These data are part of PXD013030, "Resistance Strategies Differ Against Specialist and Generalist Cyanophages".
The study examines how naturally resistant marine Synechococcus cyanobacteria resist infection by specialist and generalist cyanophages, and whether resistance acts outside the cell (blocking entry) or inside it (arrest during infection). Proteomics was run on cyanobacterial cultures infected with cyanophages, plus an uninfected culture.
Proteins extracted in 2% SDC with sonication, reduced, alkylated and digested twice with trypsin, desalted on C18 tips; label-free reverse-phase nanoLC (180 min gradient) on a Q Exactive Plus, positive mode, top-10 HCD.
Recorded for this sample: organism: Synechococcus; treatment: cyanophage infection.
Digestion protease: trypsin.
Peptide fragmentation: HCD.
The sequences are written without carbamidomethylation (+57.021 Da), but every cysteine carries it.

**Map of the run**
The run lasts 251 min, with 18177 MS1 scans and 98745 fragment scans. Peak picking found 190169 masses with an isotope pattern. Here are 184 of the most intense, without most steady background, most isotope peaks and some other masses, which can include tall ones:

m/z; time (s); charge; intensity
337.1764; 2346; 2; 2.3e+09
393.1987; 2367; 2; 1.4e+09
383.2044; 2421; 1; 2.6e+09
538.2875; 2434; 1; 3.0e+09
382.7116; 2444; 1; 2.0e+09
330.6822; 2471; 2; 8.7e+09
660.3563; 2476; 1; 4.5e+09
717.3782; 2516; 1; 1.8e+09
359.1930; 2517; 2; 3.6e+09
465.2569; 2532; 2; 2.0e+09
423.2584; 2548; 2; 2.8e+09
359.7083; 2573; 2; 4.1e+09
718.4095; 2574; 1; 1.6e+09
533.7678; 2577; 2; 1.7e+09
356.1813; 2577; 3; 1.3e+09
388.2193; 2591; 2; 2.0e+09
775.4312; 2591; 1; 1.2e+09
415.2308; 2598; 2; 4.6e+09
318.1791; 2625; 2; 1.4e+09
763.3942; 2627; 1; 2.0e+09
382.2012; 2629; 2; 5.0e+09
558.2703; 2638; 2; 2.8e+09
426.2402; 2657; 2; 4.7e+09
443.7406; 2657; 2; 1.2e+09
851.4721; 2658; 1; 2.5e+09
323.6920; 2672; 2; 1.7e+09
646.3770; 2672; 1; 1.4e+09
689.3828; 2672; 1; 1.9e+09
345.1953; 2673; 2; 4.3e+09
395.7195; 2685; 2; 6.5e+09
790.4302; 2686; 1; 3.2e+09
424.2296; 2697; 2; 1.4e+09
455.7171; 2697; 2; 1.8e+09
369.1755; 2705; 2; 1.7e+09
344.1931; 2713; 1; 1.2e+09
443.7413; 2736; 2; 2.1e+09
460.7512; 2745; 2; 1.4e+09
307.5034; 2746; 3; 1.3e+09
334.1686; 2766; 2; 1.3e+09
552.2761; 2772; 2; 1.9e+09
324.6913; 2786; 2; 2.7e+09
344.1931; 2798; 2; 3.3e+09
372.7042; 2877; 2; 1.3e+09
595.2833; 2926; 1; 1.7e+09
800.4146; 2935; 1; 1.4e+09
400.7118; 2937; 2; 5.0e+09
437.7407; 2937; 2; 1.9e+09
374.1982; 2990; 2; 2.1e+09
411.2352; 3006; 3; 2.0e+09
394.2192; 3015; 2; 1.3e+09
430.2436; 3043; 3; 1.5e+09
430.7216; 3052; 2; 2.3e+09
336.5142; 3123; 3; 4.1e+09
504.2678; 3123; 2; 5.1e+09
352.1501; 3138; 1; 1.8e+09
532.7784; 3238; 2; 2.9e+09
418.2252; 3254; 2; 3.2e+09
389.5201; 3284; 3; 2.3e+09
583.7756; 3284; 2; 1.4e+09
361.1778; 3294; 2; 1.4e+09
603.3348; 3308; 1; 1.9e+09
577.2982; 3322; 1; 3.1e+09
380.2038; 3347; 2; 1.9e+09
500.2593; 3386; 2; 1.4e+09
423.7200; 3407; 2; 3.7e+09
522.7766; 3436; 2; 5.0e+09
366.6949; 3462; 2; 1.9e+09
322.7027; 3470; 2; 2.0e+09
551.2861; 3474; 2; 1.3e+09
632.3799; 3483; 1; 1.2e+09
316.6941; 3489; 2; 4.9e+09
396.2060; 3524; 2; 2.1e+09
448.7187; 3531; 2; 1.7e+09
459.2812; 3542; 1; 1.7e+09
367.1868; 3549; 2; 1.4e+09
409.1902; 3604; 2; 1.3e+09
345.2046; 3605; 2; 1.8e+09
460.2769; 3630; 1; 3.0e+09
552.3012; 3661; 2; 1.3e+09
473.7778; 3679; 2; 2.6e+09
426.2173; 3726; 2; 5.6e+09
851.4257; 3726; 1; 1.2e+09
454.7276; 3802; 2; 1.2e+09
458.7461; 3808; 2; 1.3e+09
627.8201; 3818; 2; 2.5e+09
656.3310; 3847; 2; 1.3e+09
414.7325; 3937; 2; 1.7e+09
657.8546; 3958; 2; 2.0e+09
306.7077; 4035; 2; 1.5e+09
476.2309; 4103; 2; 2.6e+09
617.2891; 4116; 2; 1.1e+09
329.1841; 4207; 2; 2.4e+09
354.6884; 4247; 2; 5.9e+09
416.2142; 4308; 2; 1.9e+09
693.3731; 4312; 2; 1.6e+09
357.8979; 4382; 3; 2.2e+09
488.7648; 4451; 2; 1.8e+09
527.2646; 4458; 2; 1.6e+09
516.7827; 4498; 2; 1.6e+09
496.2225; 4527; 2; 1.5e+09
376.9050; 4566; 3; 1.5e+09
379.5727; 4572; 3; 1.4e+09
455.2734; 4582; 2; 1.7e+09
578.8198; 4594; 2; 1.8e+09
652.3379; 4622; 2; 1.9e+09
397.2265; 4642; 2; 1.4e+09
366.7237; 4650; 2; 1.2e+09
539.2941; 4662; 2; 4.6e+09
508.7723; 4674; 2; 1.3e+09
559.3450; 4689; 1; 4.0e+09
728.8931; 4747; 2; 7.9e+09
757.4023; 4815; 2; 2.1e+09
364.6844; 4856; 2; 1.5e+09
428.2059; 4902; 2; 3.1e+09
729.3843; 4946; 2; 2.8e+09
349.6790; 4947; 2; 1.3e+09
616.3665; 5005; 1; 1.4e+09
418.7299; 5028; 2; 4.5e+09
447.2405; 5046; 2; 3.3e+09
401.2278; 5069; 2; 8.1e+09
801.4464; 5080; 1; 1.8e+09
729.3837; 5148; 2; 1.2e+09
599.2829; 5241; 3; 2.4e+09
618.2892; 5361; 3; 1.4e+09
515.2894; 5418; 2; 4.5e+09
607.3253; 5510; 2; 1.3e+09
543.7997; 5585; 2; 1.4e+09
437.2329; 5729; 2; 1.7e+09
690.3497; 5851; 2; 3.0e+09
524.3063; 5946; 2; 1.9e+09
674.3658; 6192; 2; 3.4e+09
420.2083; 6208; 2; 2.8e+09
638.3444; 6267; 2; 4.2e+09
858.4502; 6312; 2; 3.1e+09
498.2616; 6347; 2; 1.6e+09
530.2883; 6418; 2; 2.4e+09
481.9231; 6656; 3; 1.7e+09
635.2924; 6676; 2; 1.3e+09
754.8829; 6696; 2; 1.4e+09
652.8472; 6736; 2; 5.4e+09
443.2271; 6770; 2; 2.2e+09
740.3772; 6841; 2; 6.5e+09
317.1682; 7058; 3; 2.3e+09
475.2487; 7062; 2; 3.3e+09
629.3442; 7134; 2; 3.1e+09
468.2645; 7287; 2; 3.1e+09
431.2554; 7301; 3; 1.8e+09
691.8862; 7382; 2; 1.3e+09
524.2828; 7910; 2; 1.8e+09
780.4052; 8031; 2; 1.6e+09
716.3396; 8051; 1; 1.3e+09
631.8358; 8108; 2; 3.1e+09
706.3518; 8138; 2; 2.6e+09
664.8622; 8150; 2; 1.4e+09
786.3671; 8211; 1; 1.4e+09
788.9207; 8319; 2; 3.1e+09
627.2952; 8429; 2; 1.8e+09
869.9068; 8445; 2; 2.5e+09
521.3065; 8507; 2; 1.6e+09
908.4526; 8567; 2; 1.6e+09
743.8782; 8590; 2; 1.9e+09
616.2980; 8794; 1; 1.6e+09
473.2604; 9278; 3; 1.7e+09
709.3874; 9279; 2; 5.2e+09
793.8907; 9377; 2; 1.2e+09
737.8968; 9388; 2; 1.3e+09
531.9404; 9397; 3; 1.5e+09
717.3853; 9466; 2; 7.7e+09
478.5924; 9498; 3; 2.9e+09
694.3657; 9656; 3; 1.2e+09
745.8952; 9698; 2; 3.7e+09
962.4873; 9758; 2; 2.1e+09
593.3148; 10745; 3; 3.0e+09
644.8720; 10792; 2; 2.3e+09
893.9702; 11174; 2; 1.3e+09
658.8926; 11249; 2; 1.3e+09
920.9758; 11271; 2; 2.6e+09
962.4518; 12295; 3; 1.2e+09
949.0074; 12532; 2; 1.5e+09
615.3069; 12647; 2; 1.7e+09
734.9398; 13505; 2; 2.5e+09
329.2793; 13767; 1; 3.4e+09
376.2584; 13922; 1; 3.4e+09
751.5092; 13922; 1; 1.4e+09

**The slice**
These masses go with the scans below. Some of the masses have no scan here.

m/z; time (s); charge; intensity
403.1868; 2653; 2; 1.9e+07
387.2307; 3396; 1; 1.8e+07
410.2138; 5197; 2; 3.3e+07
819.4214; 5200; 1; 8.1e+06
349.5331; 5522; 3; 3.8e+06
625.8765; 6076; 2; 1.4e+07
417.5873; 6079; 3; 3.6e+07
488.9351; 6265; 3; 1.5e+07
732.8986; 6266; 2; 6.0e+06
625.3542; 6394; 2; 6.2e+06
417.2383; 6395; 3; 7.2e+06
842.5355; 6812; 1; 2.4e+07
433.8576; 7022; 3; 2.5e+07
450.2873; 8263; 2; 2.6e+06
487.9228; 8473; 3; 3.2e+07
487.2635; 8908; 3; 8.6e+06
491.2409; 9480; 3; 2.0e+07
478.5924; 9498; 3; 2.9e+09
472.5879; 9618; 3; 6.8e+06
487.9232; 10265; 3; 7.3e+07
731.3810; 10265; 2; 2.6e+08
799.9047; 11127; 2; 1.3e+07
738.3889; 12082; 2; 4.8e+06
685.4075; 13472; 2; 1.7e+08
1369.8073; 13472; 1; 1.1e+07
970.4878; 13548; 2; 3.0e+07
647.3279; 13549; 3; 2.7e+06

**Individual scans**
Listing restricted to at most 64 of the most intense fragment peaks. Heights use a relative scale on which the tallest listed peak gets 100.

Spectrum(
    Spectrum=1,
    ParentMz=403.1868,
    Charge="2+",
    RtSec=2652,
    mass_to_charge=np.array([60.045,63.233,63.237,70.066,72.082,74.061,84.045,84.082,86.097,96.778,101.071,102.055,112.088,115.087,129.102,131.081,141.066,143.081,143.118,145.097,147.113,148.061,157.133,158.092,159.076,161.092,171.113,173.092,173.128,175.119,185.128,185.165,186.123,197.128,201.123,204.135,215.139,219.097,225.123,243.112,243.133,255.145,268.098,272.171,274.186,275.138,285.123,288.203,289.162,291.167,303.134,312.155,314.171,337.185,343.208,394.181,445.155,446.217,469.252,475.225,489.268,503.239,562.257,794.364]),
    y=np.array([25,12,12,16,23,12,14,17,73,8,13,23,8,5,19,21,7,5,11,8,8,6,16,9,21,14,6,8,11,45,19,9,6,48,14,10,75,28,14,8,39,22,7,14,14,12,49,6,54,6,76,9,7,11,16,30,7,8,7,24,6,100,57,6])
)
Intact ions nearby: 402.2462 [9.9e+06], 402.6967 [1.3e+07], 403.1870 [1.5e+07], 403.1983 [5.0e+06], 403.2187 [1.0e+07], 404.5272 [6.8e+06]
First choice: none found

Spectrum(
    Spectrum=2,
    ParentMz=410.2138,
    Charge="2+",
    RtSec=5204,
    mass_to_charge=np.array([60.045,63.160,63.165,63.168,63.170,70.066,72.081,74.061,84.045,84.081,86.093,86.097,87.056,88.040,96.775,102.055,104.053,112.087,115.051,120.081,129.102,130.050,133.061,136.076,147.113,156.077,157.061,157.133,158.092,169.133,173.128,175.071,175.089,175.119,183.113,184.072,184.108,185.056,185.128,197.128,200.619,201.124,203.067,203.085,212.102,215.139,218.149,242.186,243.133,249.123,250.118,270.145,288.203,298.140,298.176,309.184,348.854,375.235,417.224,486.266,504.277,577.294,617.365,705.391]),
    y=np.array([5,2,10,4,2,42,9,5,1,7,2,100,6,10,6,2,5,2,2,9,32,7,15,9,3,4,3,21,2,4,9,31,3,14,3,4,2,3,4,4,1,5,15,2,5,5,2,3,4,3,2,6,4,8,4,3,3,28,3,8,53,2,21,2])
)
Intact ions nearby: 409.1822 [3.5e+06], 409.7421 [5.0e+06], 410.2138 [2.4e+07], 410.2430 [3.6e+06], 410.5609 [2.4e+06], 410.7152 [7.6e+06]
First choice: DSLESLR, probability 95%
Fragment ions:
y1	175.119
y2	288.203
y3	375.235
y4	504.277
y5	617.365
y5(2+)	309.184
b2	203.067
y1-NH3	158.092
y4-H2O	486.266
b2-H2O	185.056
b3-H2O	298.140
a1	88.040
a2	175.071
internal SL-CO	173.128
internal SL-H2O	183.113
internal SL	201.124
internal LE-CO	215.139
internal LE	243.133
immonium S	60.045
immonium E-H2O	84.045
immonium L/I	86.097
immonium E	102.055
immonium R-NH3	112.087

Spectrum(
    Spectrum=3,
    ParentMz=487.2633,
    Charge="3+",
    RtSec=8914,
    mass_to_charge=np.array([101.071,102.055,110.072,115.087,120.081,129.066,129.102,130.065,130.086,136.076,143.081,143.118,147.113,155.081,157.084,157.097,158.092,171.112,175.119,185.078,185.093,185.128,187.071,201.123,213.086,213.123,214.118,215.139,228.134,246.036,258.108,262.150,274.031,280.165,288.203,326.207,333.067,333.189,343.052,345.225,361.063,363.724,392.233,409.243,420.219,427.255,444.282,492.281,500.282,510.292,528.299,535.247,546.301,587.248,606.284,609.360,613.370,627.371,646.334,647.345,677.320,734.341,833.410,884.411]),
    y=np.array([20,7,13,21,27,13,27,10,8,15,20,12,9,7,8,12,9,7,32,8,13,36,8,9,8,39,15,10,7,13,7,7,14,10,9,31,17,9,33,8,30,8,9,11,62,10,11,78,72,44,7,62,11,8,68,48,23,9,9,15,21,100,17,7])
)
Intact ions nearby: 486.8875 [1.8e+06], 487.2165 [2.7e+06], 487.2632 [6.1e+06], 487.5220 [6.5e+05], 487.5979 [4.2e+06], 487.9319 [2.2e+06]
First choice: (+26)-SVITTVVGAADSASR, probability 80%
Fragment ions:
y1	175.119
y2	262.150
y3	333.189
y4	420.219
y5	535.247
y6	606.284
y7	677.320
y8	734.341
y9	833.410
b2	213.123
b3	326.207
b4	427.255
b5	528.299
b6	627.371
y1-NH3	158.092
b4-H2O	409.243
b5-H2O	510.292
b6-H2O	609.360
a2	185.128
internal GA-CO	101.071
internal AA-CO	115.087
internal GA	129.066
internal VG-CO	129.102
internal AA	143.081
internal VG	157.097
internal AD	187.071
internal TV	201.123
internal IT	215.139
internal VGA	228.134
internal AAD	258.108

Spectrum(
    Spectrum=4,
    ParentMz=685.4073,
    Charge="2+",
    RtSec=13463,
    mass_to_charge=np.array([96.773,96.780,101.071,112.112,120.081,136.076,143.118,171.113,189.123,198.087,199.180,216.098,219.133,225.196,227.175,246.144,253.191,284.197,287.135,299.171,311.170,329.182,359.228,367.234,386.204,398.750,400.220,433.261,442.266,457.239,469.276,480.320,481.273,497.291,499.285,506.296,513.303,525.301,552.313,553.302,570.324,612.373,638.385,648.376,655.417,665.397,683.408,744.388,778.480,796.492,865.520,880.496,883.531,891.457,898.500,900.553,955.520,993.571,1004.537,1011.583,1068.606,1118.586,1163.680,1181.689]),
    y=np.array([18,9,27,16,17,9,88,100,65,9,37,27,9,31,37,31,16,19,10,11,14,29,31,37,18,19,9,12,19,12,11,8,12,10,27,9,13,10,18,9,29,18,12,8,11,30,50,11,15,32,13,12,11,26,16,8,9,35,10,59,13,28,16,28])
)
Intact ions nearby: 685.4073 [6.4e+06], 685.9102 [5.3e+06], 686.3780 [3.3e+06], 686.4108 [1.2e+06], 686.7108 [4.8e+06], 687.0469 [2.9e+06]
First choice: LLTGQGILSQIGLG, probability 99%
Fragment ions:
y2	189.123
y3	246.144
y4	359.228
b2	227.175
b5	513.303
b6	570.324
b7	683.408
b8	796.492
b9	883.531
b10	1011.583
b12	1181.689
y2-H2O	171.113
b4-H2O	367.234
b6-H2O	552.313
b6-NH3	553.302
b7-H2O	665.397
b8-H2O	778.480
b9-H2O	865.520
b10-H2O	993.571
b12-H2O	1163.680
a2	199.180
a7	655.417
internal SQ-H2O	198.087
internal SQ	216.098
internal GIL	284.197
internal TGQ	287.135
internal QGI	299.171
internal LSQ-H2O	311.170
internal LSQ	329.182
internal SQIG	386.204
internal LTGQ	400.220
internal ILSQ	442.266
immonium Q	101.071

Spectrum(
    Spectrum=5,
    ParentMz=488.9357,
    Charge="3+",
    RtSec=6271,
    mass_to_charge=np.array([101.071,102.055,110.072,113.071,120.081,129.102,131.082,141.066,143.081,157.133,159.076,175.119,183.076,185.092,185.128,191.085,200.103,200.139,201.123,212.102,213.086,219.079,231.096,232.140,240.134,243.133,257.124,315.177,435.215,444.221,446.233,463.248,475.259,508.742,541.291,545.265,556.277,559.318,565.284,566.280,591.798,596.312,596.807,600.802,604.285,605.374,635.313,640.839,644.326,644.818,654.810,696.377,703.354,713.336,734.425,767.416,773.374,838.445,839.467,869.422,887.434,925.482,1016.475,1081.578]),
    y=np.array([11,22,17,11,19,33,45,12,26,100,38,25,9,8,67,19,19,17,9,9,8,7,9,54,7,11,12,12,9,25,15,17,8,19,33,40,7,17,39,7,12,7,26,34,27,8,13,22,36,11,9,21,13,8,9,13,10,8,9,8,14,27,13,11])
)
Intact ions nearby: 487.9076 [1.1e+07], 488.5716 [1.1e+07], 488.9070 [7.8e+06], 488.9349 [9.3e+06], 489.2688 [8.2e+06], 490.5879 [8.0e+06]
First choice: ALAQGVSAAHIVDGR, probability 99%
Fragment ions:
y1	175.119
y2	232.140
y4	446.233
y5	559.318
y6	696.377
y7	767.416
y8	838.445
y9	925.482
y9(2+)	463.248
y11	1081.578
y11(2+)	541.291
y13(2+)	640.839
b2	185.128
y12-H2O(2+)	596.312
y12-NH3(2+)	596.807
a2	157.133
internal AQG	257.124
immonium Q	101.071
immonium H	110.072

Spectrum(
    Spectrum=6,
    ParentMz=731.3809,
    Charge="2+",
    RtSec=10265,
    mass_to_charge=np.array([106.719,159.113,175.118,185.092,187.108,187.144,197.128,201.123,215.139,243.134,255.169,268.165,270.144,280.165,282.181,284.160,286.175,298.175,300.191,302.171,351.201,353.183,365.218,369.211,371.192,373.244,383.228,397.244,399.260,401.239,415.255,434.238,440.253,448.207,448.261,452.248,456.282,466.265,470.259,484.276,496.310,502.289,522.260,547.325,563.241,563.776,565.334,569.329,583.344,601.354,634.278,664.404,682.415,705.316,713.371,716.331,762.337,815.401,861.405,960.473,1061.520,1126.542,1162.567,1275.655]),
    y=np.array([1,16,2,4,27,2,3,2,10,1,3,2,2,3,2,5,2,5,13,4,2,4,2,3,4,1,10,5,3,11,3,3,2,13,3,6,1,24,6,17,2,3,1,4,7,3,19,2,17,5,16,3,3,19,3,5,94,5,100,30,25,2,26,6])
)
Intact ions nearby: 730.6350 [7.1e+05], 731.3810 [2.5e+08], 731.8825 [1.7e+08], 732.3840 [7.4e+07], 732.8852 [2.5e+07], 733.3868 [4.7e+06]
First choice: SVITTVVGAADSAS(fo)R, probability 45% or SVITTVVGAADS(fo)ASR, probability 45%
Fragment ions (best match):
y1	175.118
y5	563.241
y6	634.278
y7	705.316
y8	762.337
y9	861.405
y10	960.473
y11	1061.520
y12	1162.567
y13	1275.655
b2	187.108
b3	300.191
b4	401.239
b5	502.289
b6	601.354
y11-H2O(2+)	522.260
b3-H2O	282.181
b4-H2O	383.228
b5-H2O	484.276
b6-H2O	583.344
b7-H2O	682.415
a2	159.113
a4	373.244
internal IT-CO	187.144
internal IT-H2O	197.128
internal TV	201.123
internal IT	215.139
internal TTV-H2O	284.160
internal TTV	302.171
internal VITT	415.255

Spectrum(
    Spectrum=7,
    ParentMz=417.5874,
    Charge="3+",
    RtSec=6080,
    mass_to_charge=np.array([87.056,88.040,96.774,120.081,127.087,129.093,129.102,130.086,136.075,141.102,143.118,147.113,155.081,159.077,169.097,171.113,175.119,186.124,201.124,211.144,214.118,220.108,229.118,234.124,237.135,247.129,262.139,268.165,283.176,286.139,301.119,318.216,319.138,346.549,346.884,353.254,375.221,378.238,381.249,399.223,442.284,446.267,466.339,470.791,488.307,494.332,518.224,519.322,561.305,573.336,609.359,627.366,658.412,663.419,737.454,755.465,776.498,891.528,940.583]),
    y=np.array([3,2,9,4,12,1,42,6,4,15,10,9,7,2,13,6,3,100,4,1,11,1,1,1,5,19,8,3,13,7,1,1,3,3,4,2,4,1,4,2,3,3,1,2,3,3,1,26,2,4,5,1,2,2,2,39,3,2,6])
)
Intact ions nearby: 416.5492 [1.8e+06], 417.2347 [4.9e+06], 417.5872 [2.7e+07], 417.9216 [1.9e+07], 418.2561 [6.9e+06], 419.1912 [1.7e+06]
First choice: NVPGKPGLLLDK, probability 99%
Fragment ions:
y1	147.113
y2	262.139
y3	375.221
y4	488.307
y6	658.412
y7	755.465
y7(2+)	378.238
y8(2+)	442.284
y9	940.583
y9(2+)	470.791
y10(2+)	519.322
y10(3+)	346.549
b2	214.118
y1-H2O	129.102
y1-NH3	130.086
y7-H2O	737.454
a1	87.056
a2	186.124
a3	283.176
internal PG-CO	127.087
internal GL-CO	143.118
internal PG	155.081
internal GL	171.113
internal LD-CO	201.124
internal LD	229.118
internal PGL	268.165
internal PGLL	381.249
internal PGLLL	494.332
internal PGLLLD	609.359
immonium D	88.040
y10(3+) isotope	346.884

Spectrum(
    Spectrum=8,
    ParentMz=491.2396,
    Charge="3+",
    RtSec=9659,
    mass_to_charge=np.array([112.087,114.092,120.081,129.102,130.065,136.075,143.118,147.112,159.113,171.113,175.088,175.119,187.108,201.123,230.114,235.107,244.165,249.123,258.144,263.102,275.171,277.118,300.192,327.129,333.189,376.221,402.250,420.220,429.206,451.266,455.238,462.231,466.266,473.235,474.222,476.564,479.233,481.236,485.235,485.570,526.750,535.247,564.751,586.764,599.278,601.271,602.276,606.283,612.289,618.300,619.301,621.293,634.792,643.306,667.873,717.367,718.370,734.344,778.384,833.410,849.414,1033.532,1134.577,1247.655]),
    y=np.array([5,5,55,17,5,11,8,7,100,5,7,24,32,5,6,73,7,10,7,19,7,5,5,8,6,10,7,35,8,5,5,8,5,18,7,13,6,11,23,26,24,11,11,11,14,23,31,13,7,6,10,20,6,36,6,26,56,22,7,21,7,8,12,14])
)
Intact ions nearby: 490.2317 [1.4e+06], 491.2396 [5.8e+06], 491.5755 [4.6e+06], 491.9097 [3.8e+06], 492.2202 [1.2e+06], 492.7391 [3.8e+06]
First choice: unidentified

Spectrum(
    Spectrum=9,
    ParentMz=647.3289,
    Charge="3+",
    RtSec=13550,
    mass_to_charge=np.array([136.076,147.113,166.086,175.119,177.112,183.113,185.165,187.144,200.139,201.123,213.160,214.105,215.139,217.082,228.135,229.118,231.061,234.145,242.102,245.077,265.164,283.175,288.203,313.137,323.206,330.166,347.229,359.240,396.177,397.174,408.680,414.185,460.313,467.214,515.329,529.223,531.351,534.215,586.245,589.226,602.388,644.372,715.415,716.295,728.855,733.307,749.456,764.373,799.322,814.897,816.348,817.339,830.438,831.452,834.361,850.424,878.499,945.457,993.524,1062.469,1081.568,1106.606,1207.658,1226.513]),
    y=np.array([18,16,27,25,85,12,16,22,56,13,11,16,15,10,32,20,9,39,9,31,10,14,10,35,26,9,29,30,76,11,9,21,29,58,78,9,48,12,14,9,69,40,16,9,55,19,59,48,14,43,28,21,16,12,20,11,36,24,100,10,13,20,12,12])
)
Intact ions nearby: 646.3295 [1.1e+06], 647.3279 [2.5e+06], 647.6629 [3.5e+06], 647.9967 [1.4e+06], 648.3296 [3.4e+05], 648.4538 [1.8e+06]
First choice: NLDDAGFTIDEFAALLSK, probability 99%
Fragment ions:
y1	147.113
y2	234.145
y3	347.229
y4	460.313
y5	531.351
y6	602.388
y7	749.456
y8	878.499
y9	993.524
y10	1106.606
y11	1207.658
b2	228.135
b5	529.223
b6	586.245
b7	733.307
b8	834.361
b10	1062.469
b7-NH3	716.295
b8-H2O	816.348
b8-NH3	817.339
a2	200.139
internal TID	330.166

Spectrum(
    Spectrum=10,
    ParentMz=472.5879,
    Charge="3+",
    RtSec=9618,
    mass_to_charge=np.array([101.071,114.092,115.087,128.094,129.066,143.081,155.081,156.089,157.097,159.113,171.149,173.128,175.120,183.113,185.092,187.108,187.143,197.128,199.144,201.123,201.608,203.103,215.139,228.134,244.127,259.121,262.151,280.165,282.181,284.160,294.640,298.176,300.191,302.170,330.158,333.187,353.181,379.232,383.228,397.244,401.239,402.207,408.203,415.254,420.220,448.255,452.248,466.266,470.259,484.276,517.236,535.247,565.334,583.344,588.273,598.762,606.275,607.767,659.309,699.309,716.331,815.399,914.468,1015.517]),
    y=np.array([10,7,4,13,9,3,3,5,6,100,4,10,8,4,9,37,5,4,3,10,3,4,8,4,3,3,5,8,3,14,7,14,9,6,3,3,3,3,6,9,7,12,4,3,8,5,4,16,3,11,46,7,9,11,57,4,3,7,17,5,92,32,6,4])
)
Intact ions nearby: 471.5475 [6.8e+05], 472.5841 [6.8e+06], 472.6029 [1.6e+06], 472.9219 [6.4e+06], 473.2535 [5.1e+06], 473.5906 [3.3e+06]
First choice: no reliable match

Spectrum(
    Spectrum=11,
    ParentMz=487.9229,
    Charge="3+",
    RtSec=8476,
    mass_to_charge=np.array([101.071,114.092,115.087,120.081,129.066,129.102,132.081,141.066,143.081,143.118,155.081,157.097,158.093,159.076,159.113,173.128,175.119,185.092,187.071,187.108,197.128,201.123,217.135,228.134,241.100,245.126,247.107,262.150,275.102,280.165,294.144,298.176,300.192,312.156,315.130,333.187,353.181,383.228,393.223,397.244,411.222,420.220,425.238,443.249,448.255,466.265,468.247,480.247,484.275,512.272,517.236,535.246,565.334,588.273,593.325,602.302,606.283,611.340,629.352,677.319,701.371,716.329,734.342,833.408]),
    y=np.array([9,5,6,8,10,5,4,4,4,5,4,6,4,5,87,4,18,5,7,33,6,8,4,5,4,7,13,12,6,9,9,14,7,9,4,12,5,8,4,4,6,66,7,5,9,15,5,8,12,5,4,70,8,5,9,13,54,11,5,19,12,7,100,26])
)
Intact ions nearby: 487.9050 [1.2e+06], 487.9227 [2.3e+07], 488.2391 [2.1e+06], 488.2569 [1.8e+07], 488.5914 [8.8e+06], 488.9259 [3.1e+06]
First choice: SVITT(fo)VVGAADSASR, probability 50% or SVIT(fo)TVVGAADSASR, probability 35%
Fragment ions (best match):
y1	175.119
y2	262.150
y3	333.187
y4	420.220
y5	535.246
y6	606.283
y7	677.319
y8	734.342
y9	833.408
b2	187.108
b3	300.192
b6	629.352
y1-NH3	158.093
y2-NH3	245.126
y5-H2O	517.236
y6-H2O	588.273
y8-H2O	716.329
b4-H2O	383.228
b5-H2O	512.272
b6-H2O	611.340
a2	159.113
internal GA-CO	101.071
internal AA-CO	115.087
internal GA	129.066
internal VG-CO	129.102
internal SA-H2O	141.066
internal AA	143.081
internal VG	157.097
internal SA	159.076
internal AD	187.071
internal VGA	228.134
internal GAAD	315.130
internal VITT(fo)	443.249

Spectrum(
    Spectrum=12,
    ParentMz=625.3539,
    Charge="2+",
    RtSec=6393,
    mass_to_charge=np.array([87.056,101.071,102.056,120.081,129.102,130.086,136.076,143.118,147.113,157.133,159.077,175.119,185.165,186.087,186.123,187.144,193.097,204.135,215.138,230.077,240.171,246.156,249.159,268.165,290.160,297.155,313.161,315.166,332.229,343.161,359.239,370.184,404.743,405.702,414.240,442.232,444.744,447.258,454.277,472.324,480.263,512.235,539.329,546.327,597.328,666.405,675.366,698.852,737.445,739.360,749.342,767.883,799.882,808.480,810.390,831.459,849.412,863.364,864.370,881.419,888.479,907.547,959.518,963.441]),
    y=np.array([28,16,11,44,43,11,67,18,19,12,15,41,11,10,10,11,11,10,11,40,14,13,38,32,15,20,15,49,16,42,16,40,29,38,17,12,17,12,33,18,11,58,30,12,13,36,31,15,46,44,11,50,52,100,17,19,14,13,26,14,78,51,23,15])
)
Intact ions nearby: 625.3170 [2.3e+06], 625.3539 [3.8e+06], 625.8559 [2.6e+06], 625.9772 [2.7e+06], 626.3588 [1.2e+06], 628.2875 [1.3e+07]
First choice: LNDLGAVAHAIR, probability 90%
Fragment ions:
y1	175.119
y3	359.239
y6	666.405
y7	737.445
y9	907.547
y9(2+)	454.277
b3	343.161
a3	315.166
immonium N	87.056

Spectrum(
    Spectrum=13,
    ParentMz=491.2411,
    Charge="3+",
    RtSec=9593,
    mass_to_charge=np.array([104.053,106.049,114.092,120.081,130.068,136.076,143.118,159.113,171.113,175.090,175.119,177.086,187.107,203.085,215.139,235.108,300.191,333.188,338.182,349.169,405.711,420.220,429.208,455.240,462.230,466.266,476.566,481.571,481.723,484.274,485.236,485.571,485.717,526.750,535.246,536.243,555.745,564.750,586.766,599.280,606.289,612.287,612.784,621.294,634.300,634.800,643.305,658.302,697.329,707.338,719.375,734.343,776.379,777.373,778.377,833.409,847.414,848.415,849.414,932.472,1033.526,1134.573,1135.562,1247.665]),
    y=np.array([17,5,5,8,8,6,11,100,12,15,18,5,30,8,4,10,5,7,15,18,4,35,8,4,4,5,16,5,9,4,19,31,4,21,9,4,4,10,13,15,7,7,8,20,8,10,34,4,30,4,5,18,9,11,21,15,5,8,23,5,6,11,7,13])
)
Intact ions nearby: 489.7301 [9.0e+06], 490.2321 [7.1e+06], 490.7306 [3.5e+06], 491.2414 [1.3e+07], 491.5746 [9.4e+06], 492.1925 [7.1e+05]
First choice: not identified

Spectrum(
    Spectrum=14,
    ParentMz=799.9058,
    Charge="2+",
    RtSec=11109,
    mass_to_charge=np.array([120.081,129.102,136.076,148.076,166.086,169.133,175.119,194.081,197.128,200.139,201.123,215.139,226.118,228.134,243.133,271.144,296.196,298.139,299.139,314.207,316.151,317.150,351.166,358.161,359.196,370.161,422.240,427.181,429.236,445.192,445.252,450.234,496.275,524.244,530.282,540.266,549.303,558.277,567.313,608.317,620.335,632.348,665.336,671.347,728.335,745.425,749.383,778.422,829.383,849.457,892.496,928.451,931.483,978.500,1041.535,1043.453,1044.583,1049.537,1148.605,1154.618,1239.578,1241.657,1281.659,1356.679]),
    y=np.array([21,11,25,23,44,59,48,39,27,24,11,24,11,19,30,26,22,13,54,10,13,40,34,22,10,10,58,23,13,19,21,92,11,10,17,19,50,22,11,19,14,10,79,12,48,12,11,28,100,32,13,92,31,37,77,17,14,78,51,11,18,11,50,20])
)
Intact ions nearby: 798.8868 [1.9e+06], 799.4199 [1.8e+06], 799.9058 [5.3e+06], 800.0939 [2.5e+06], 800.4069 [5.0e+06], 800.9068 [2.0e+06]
First choice: LEDSLLVTGFAYDR, probability 99%
Fragment ions:
y1	175.119
y4	524.244
y6	728.335
y7	829.383
y8	928.451
y9	1041.535
y10	1154.618
y11	1241.657
y12	1356.679
b2	243.133
b3	358.161
b4	445.192
b5	558.277
b4-H2O	427.181
b5-H2O	540.266
a2	215.139
a5	530.282
internal SLL-H2O	296.196
internal DSL-H2O	298.139
internal SLL	314.207
internal DSL	316.151
internal DSLL	429.236
immonium F	120.081
immonium Y	136.076

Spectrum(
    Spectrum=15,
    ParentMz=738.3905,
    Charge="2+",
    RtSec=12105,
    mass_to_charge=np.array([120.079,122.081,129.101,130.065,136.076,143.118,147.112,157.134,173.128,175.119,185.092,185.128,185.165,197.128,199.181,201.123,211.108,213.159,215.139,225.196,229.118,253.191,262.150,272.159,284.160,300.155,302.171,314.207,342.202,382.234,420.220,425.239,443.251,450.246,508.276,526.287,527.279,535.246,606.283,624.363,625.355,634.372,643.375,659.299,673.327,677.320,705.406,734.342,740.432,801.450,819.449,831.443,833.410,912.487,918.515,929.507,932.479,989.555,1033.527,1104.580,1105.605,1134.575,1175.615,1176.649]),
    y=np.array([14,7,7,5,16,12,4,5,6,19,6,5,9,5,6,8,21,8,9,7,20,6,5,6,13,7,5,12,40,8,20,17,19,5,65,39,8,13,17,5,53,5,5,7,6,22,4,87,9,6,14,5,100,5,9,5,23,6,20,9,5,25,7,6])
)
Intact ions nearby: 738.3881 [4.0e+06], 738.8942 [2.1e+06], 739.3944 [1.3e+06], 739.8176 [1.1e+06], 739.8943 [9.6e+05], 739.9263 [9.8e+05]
First choice: (ac)-SVITTVVGAADSASR, probability 90%
Fragment ions:
y1	175.119
y2	262.150
y4	420.220
y5	535.246
y6	606.283
y7	677.320
y8	734.342
y9	833.410
y10	932.479
y11	1033.527
y12	1134.575
b2	229.118
b3	342.202
b4	443.251
b2-H2O	211.108
b4-H2O	425.239
b5-H2O	526.287
b6-H2O	625.355
a2	201.123
a3	314.207
internal VI-CO	185.165
internal IT-H2O	197.128
internal VI	213.159
internal IT	215.139
internal TTV-H2O	284.160
internal TTV	302.171

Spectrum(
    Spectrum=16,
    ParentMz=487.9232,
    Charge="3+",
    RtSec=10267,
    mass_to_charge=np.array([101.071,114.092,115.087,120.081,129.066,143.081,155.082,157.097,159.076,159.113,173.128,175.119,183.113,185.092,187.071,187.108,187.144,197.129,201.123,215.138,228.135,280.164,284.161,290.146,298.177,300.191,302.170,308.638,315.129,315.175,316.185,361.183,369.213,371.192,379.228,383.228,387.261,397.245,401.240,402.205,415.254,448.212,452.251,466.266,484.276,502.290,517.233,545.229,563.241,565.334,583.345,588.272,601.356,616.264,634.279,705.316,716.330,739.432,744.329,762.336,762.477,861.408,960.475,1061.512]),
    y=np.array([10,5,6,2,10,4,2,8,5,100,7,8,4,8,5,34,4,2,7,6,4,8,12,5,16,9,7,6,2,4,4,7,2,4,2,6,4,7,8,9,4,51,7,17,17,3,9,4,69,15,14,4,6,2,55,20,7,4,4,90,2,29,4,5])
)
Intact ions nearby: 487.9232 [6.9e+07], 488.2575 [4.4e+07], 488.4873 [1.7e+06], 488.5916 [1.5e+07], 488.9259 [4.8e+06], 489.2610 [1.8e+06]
First choice: SVITTVVGAADSAS(fo)R, probability 90%
Fragment ions:
y1	175.119
y2	290.146
y3	361.183
y4	448.212
y5	563.241
y6	634.279
y7	705.316
y8	762.336
y9	861.408
y10	960.475
y11	1061.512
b2	187.108
b3	300.191
b4	401.240
b5	502.290
b6	601.356
y5-H2O	545.229
y6-H2O	616.264
y6-H2O(2+)	308.638
y8-H2O	744.329
b4-H2O	383.228
b5-H2O	484.276
b6-H2O	583.345
b8-H2O	739.432
a2	159.113
internal GA-CO	101.071
internal AA-CO	115.087
internal GA	129.066
internal AA	143.081
internal VG	157.097
internal SA	159.076
internal TV-CO	173.128
internal TV-H2O	183.113
internal AD	187.071
internal IT-CO	187.144
internal IT-H2O	197.129
internal TV	201.123
internal IT	215.138
internal VGA	228.135
internal TTV-H2O	284.161
internal ITT-H2O	298.177
internal TTV	302.170
internal GAAD	315.129
internal ITT	316.185
internal VITT	415.254

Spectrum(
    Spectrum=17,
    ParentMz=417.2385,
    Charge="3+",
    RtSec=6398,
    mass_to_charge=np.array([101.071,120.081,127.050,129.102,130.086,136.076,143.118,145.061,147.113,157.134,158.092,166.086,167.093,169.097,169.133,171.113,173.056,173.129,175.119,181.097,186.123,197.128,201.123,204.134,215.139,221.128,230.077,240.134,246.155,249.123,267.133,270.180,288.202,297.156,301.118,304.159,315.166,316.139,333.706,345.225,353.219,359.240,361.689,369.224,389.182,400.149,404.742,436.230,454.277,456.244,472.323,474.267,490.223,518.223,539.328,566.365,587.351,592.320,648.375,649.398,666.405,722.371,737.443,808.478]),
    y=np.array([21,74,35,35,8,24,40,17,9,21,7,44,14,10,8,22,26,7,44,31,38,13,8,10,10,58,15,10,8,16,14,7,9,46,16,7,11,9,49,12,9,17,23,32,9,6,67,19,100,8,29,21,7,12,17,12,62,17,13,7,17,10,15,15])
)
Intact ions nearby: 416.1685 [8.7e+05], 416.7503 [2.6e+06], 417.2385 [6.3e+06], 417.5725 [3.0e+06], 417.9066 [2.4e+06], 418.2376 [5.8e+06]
Same neutral mass as scan 12, in a different charge state and at about the same time. Shared peaks include scan 12's y1, y3, y6, y7 and y9(2+).
First choice: LNDLGAVAHAIR, probability 99%
Fragment ions:
y1	175.119
y2	288.202
y3	359.240
y6	666.405
y6(2+)	333.706
y7	737.443
y7(2+)	369.224
y9(2+)	454.277
b4	456.244
y1-NH3	158.092
a3	315.166

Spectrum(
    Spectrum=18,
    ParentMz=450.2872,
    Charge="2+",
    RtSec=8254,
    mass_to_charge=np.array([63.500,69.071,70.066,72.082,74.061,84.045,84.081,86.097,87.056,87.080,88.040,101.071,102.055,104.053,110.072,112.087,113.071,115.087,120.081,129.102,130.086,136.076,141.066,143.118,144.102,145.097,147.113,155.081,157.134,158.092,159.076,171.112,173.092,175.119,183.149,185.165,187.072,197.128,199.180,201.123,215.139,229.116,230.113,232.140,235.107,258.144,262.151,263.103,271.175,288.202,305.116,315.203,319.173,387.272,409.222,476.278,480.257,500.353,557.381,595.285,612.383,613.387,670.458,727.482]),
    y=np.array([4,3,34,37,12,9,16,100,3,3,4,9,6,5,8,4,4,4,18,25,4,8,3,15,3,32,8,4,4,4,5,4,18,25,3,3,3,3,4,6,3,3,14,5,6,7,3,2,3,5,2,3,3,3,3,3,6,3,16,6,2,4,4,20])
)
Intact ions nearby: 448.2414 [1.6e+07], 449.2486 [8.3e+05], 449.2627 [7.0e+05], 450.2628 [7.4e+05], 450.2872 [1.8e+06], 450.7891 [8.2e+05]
First choice: TAGLGLVLR, probability 99%
Fragment ions:
y1	175.119
y2	288.202
y3	387.272
y4	500.353
y5	557.381
y6	670.458
y7	727.482
b2	173.092
b3	230.113
y1-NH3	158.092
y2-NH3	271.175
b2-H2O	155.081
a1	74.061
a2	145.097
internal GL-CO	143.118
internal GL	171.112
immonium V	72.082
immonium L/I	86.097
immonium R-NH3	112.087

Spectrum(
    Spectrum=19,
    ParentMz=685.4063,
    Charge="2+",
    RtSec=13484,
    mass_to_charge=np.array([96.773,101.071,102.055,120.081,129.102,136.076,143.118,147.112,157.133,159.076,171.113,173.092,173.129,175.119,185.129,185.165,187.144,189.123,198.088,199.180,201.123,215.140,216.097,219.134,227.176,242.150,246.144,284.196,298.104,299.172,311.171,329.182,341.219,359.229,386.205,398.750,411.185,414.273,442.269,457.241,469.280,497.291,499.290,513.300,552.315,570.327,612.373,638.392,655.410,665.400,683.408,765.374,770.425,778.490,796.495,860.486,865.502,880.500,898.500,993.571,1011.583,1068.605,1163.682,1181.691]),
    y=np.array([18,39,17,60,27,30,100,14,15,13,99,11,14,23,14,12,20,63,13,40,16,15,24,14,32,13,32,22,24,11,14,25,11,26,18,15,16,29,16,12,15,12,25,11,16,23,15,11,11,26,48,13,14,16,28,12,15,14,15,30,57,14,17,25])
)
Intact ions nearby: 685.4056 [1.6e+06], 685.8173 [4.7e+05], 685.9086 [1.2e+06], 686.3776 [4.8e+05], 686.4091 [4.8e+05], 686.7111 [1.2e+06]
The same precursor as scan 4 and at about the same time. The peaks in common include scan 4's b6, b7, b8, b10, b12, y2, y3 and y4.
First choice: LLTGQGILSQIGLG, probability 99%
Fragment ions:
y2	189.123
y3	246.144
y4	359.229
b2	227.176
b5	513.300
b6	570.327
b7	683.408
b8	796.495
b10	1011.583
b12	1181.691
y2-H2O	171.113
y4-H2O	341.219
b6-H2O	552.315
b7-H2O	665.400
b8-H2O	778.490
b10-H2O	993.571
b12-H2O	1163.682
a2	199.180
a7	655.410
internal GIL	284.196
internal QGI	299.172
internal LSQ-H2O	311.171
internal LSQ	329.182
internal SQIG	386.205
internal ILSQ	442.269
immonium Q	101.071

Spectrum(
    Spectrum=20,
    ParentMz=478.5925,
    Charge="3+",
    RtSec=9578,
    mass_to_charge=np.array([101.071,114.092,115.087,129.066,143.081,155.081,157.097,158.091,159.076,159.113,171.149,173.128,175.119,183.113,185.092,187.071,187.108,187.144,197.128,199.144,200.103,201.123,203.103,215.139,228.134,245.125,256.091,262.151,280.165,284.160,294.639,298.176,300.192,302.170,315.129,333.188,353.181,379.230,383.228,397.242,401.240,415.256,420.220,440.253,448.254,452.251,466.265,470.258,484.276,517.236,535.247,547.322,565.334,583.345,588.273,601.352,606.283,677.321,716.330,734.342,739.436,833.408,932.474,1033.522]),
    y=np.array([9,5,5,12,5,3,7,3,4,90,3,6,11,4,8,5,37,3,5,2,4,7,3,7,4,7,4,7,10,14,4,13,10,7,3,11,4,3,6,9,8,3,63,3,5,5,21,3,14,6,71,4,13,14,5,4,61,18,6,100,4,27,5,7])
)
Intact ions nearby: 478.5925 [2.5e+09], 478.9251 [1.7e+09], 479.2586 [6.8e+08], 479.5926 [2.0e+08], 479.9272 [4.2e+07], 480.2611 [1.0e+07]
Relative to scan 16, the neutral mass is about 27.99 Da lighter. The peaks in common include scan 16's b2, b3, b4, b6 and y1. Shifted by that mass: that scan's y2 to 262.151, y3 to 333.188, y4 to 420.220, y5 to 535.247, y6 to 606.283.
First choice: SVITTVVGAADSASR, probability 99%
Fragment ions:
y1	175.119
y2	262.151
y3	333.188
y4	420.220
y5	535.247
y6	606.283
y7	677.321
y8	734.342
y9	833.408
y10	932.474
y11	1033.522
b2	187.108
b3	300.192
b4	401.240
b6	601.352
y1-NH3	158.091
y2-NH3	245.125
y5-H2O	517.236
y6-H2O	588.273
y6-H2O(2+)	294.639
y8-H2O	716.330
b4-H2O	383.228
b5-H2O	484.276
b6-H2O	583.345
b8-H2O	739.436
a2	159.113
internal GA-CO	101.071
internal AA-CO	115.087
internal GA	129.066
internal AA	143.081
internal VG	157.097
internal SA	159.076
internal VV-CO	171.149
internal TV-CO	173.128
internal TV-H2O	183.113
internal TT-H2O	185.092
internal AD	187.071
internal IT-CO	187.144
internal IT-H2O	197.128
internal VV	199.144
internal GAA	200.103
internal TV	201.123
internal TT	203.103
internal IT	215.139
internal VGA	228.134
internal TTV-H2O	284.160
internal TTV	302.170
internal GAAD	315.129
internal VITT	415.256

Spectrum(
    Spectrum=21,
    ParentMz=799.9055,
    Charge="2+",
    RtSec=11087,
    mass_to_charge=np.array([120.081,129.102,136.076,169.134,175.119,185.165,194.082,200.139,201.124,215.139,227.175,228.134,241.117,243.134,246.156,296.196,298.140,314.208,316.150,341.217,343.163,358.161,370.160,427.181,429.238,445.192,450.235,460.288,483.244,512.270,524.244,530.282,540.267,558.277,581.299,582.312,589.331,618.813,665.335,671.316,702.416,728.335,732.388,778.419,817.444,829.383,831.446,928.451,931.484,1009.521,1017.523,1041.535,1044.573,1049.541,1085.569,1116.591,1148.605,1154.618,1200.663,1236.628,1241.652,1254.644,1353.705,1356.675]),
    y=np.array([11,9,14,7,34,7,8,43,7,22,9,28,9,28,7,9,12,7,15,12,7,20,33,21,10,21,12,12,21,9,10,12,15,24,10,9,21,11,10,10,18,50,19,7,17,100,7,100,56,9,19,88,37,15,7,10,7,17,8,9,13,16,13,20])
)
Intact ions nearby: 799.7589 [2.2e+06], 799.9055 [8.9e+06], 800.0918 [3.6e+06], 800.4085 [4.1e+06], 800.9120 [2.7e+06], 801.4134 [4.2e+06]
Same precursor as scan 14 and at about the same time. Recurring here: that scan's y4, y6, y7, y8, y9, y10, y11 and y12.
First choice: LEDSLLVTGFAYDR, probability 99%
Fragment ions:
y1	175.119
y4	524.244
y5	671.316
y6	728.335
y7	829.383
y8	928.451
y9	1041.535
y10	1154.618
y11	1241.652
y12	1356.675
b2	243.134
b3	358.161
b4	445.192
b5	558.277
y9-H2O(2+)	512.270
b4-H2O	427.181
b5-H2O	540.267
a2	215.139
a5	530.282
internal SL	201.124
internal LL	227.175
internal SLL-H2O	296.196
internal DSL-H2O	298.140
internal SLL	314.208
internal DSL	316.150
immonium F	120.081
immonium Y	136.076

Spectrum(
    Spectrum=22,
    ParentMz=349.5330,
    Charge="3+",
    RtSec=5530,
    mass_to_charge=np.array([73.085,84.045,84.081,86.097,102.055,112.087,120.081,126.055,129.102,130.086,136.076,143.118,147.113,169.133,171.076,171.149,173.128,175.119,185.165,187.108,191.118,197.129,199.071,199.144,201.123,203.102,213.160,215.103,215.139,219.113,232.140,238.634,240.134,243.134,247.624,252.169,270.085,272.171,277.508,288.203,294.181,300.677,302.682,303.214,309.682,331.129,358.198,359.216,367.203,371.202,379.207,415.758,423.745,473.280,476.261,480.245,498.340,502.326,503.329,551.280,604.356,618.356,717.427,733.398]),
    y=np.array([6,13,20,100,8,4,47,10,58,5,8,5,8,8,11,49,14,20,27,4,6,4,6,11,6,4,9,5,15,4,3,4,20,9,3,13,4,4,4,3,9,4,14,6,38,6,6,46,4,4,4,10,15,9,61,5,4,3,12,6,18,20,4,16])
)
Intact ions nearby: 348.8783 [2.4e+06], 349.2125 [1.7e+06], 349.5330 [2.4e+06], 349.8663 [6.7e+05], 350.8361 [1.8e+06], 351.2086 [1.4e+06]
First choice: ESLVDSIKR, probability 99%
Fragment ions:
y1	175.119
y2	303.214
y4	503.329
y4(2+)	252.169
y5	618.356
y5(2+)	309.682
y6	717.427
y6(2+)	359.216
y7(2+)	415.758
y7(3+)	277.508
y5-H2O(2+)	300.677
b2-H2O	199.071
a1	102.055
immonium E-H2O	84.045
immonium K-NH3	84.081
immonium L/I	86.097
immonium R-NH3	112.087
Apparently also in the isolation window: VVIEKPFGR/3 at m/z 348.88, with b2 199.144, y2 232.140, y3 379.207, y4 476.261, y5 604.356, y6 733.398

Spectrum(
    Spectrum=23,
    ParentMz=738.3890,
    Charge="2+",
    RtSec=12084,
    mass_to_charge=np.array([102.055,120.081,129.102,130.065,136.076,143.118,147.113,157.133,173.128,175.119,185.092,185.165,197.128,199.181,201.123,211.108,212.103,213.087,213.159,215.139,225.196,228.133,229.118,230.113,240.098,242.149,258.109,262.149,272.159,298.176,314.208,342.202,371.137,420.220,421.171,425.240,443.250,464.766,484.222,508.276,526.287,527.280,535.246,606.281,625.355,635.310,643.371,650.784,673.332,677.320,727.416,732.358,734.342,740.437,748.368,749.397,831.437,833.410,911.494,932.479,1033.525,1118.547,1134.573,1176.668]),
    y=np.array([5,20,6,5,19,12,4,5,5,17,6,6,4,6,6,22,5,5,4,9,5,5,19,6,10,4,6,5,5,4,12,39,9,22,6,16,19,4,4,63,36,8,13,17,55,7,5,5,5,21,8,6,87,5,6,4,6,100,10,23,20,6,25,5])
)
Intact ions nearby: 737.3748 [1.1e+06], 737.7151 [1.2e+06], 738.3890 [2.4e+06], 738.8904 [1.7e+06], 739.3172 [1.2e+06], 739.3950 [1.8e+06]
Same precursor as scan 15 and at about the same time. Shared peaks include that scan's y5, y6, y7, y8, y9, y10, y11 and y12.
First choice: (ac)-SVITTVVGAADSASR, probability 90%
Fragment ions:
y1	175.119
y2	262.149
y4	420.220
y5	535.246
y6	606.281
y7	677.320
y8	734.342
y9	833.410
y10	932.479
y11	1033.525
y12	1134.573
b2	229.118
b3	342.202
b4	443.250
b6	643.371
b2-H2O	211.108
b4-H2O	425.240
b5-H2O	526.287
b6-H2O	625.355
a1	102.055
a2	201.123
a3	314.208
internal VI-CO	185.165
internal IT-H2O	197.128
internal VI	213.159
internal IT	215.139
internal VGA	228.133
internal AAD	258.109

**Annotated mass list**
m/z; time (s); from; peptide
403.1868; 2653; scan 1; unlabelled
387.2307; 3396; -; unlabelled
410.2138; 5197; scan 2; DSLESLR
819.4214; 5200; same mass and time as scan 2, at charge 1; DSLESLR
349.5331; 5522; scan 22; ESLVDSIKR
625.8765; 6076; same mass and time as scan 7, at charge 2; NVPGKPGLLLDK
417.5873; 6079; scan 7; NVPGKPGLLLDK
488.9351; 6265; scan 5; ALAQGVSAAHIVDGR
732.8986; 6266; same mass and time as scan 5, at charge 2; ALAQGVSAAHIVDGR
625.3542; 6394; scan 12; LNDLGAVAHAIR
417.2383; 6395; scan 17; LNDLGAVAHAIR
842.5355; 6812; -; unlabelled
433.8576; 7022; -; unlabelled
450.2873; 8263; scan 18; TAGLGLVLR
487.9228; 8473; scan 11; SVITT(fo)VVGAADSASR (site uncertain)
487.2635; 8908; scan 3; (+26)-SVITTVVGAADSASR (uncertain)
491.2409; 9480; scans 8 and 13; unlabelled
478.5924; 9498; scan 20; SVITTVVGAADSASR
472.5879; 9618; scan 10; unlabelled
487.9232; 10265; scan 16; SVITTVVGAADSAS(fo)R
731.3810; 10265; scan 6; SVITTVVGAADSAS(fo)R (site uncertain)
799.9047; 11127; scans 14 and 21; LEDSLLVTGFAYDR
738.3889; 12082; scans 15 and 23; (ac)-SVITTVVGAADSASR
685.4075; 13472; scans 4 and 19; LLTGQGILSQIGLG
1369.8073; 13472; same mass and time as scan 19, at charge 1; LLTGQGILSQIGLG
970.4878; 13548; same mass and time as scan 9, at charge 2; NLDDAGFTIDEFAALLSK
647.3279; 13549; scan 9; NLDDAGFTIDEFAALLSK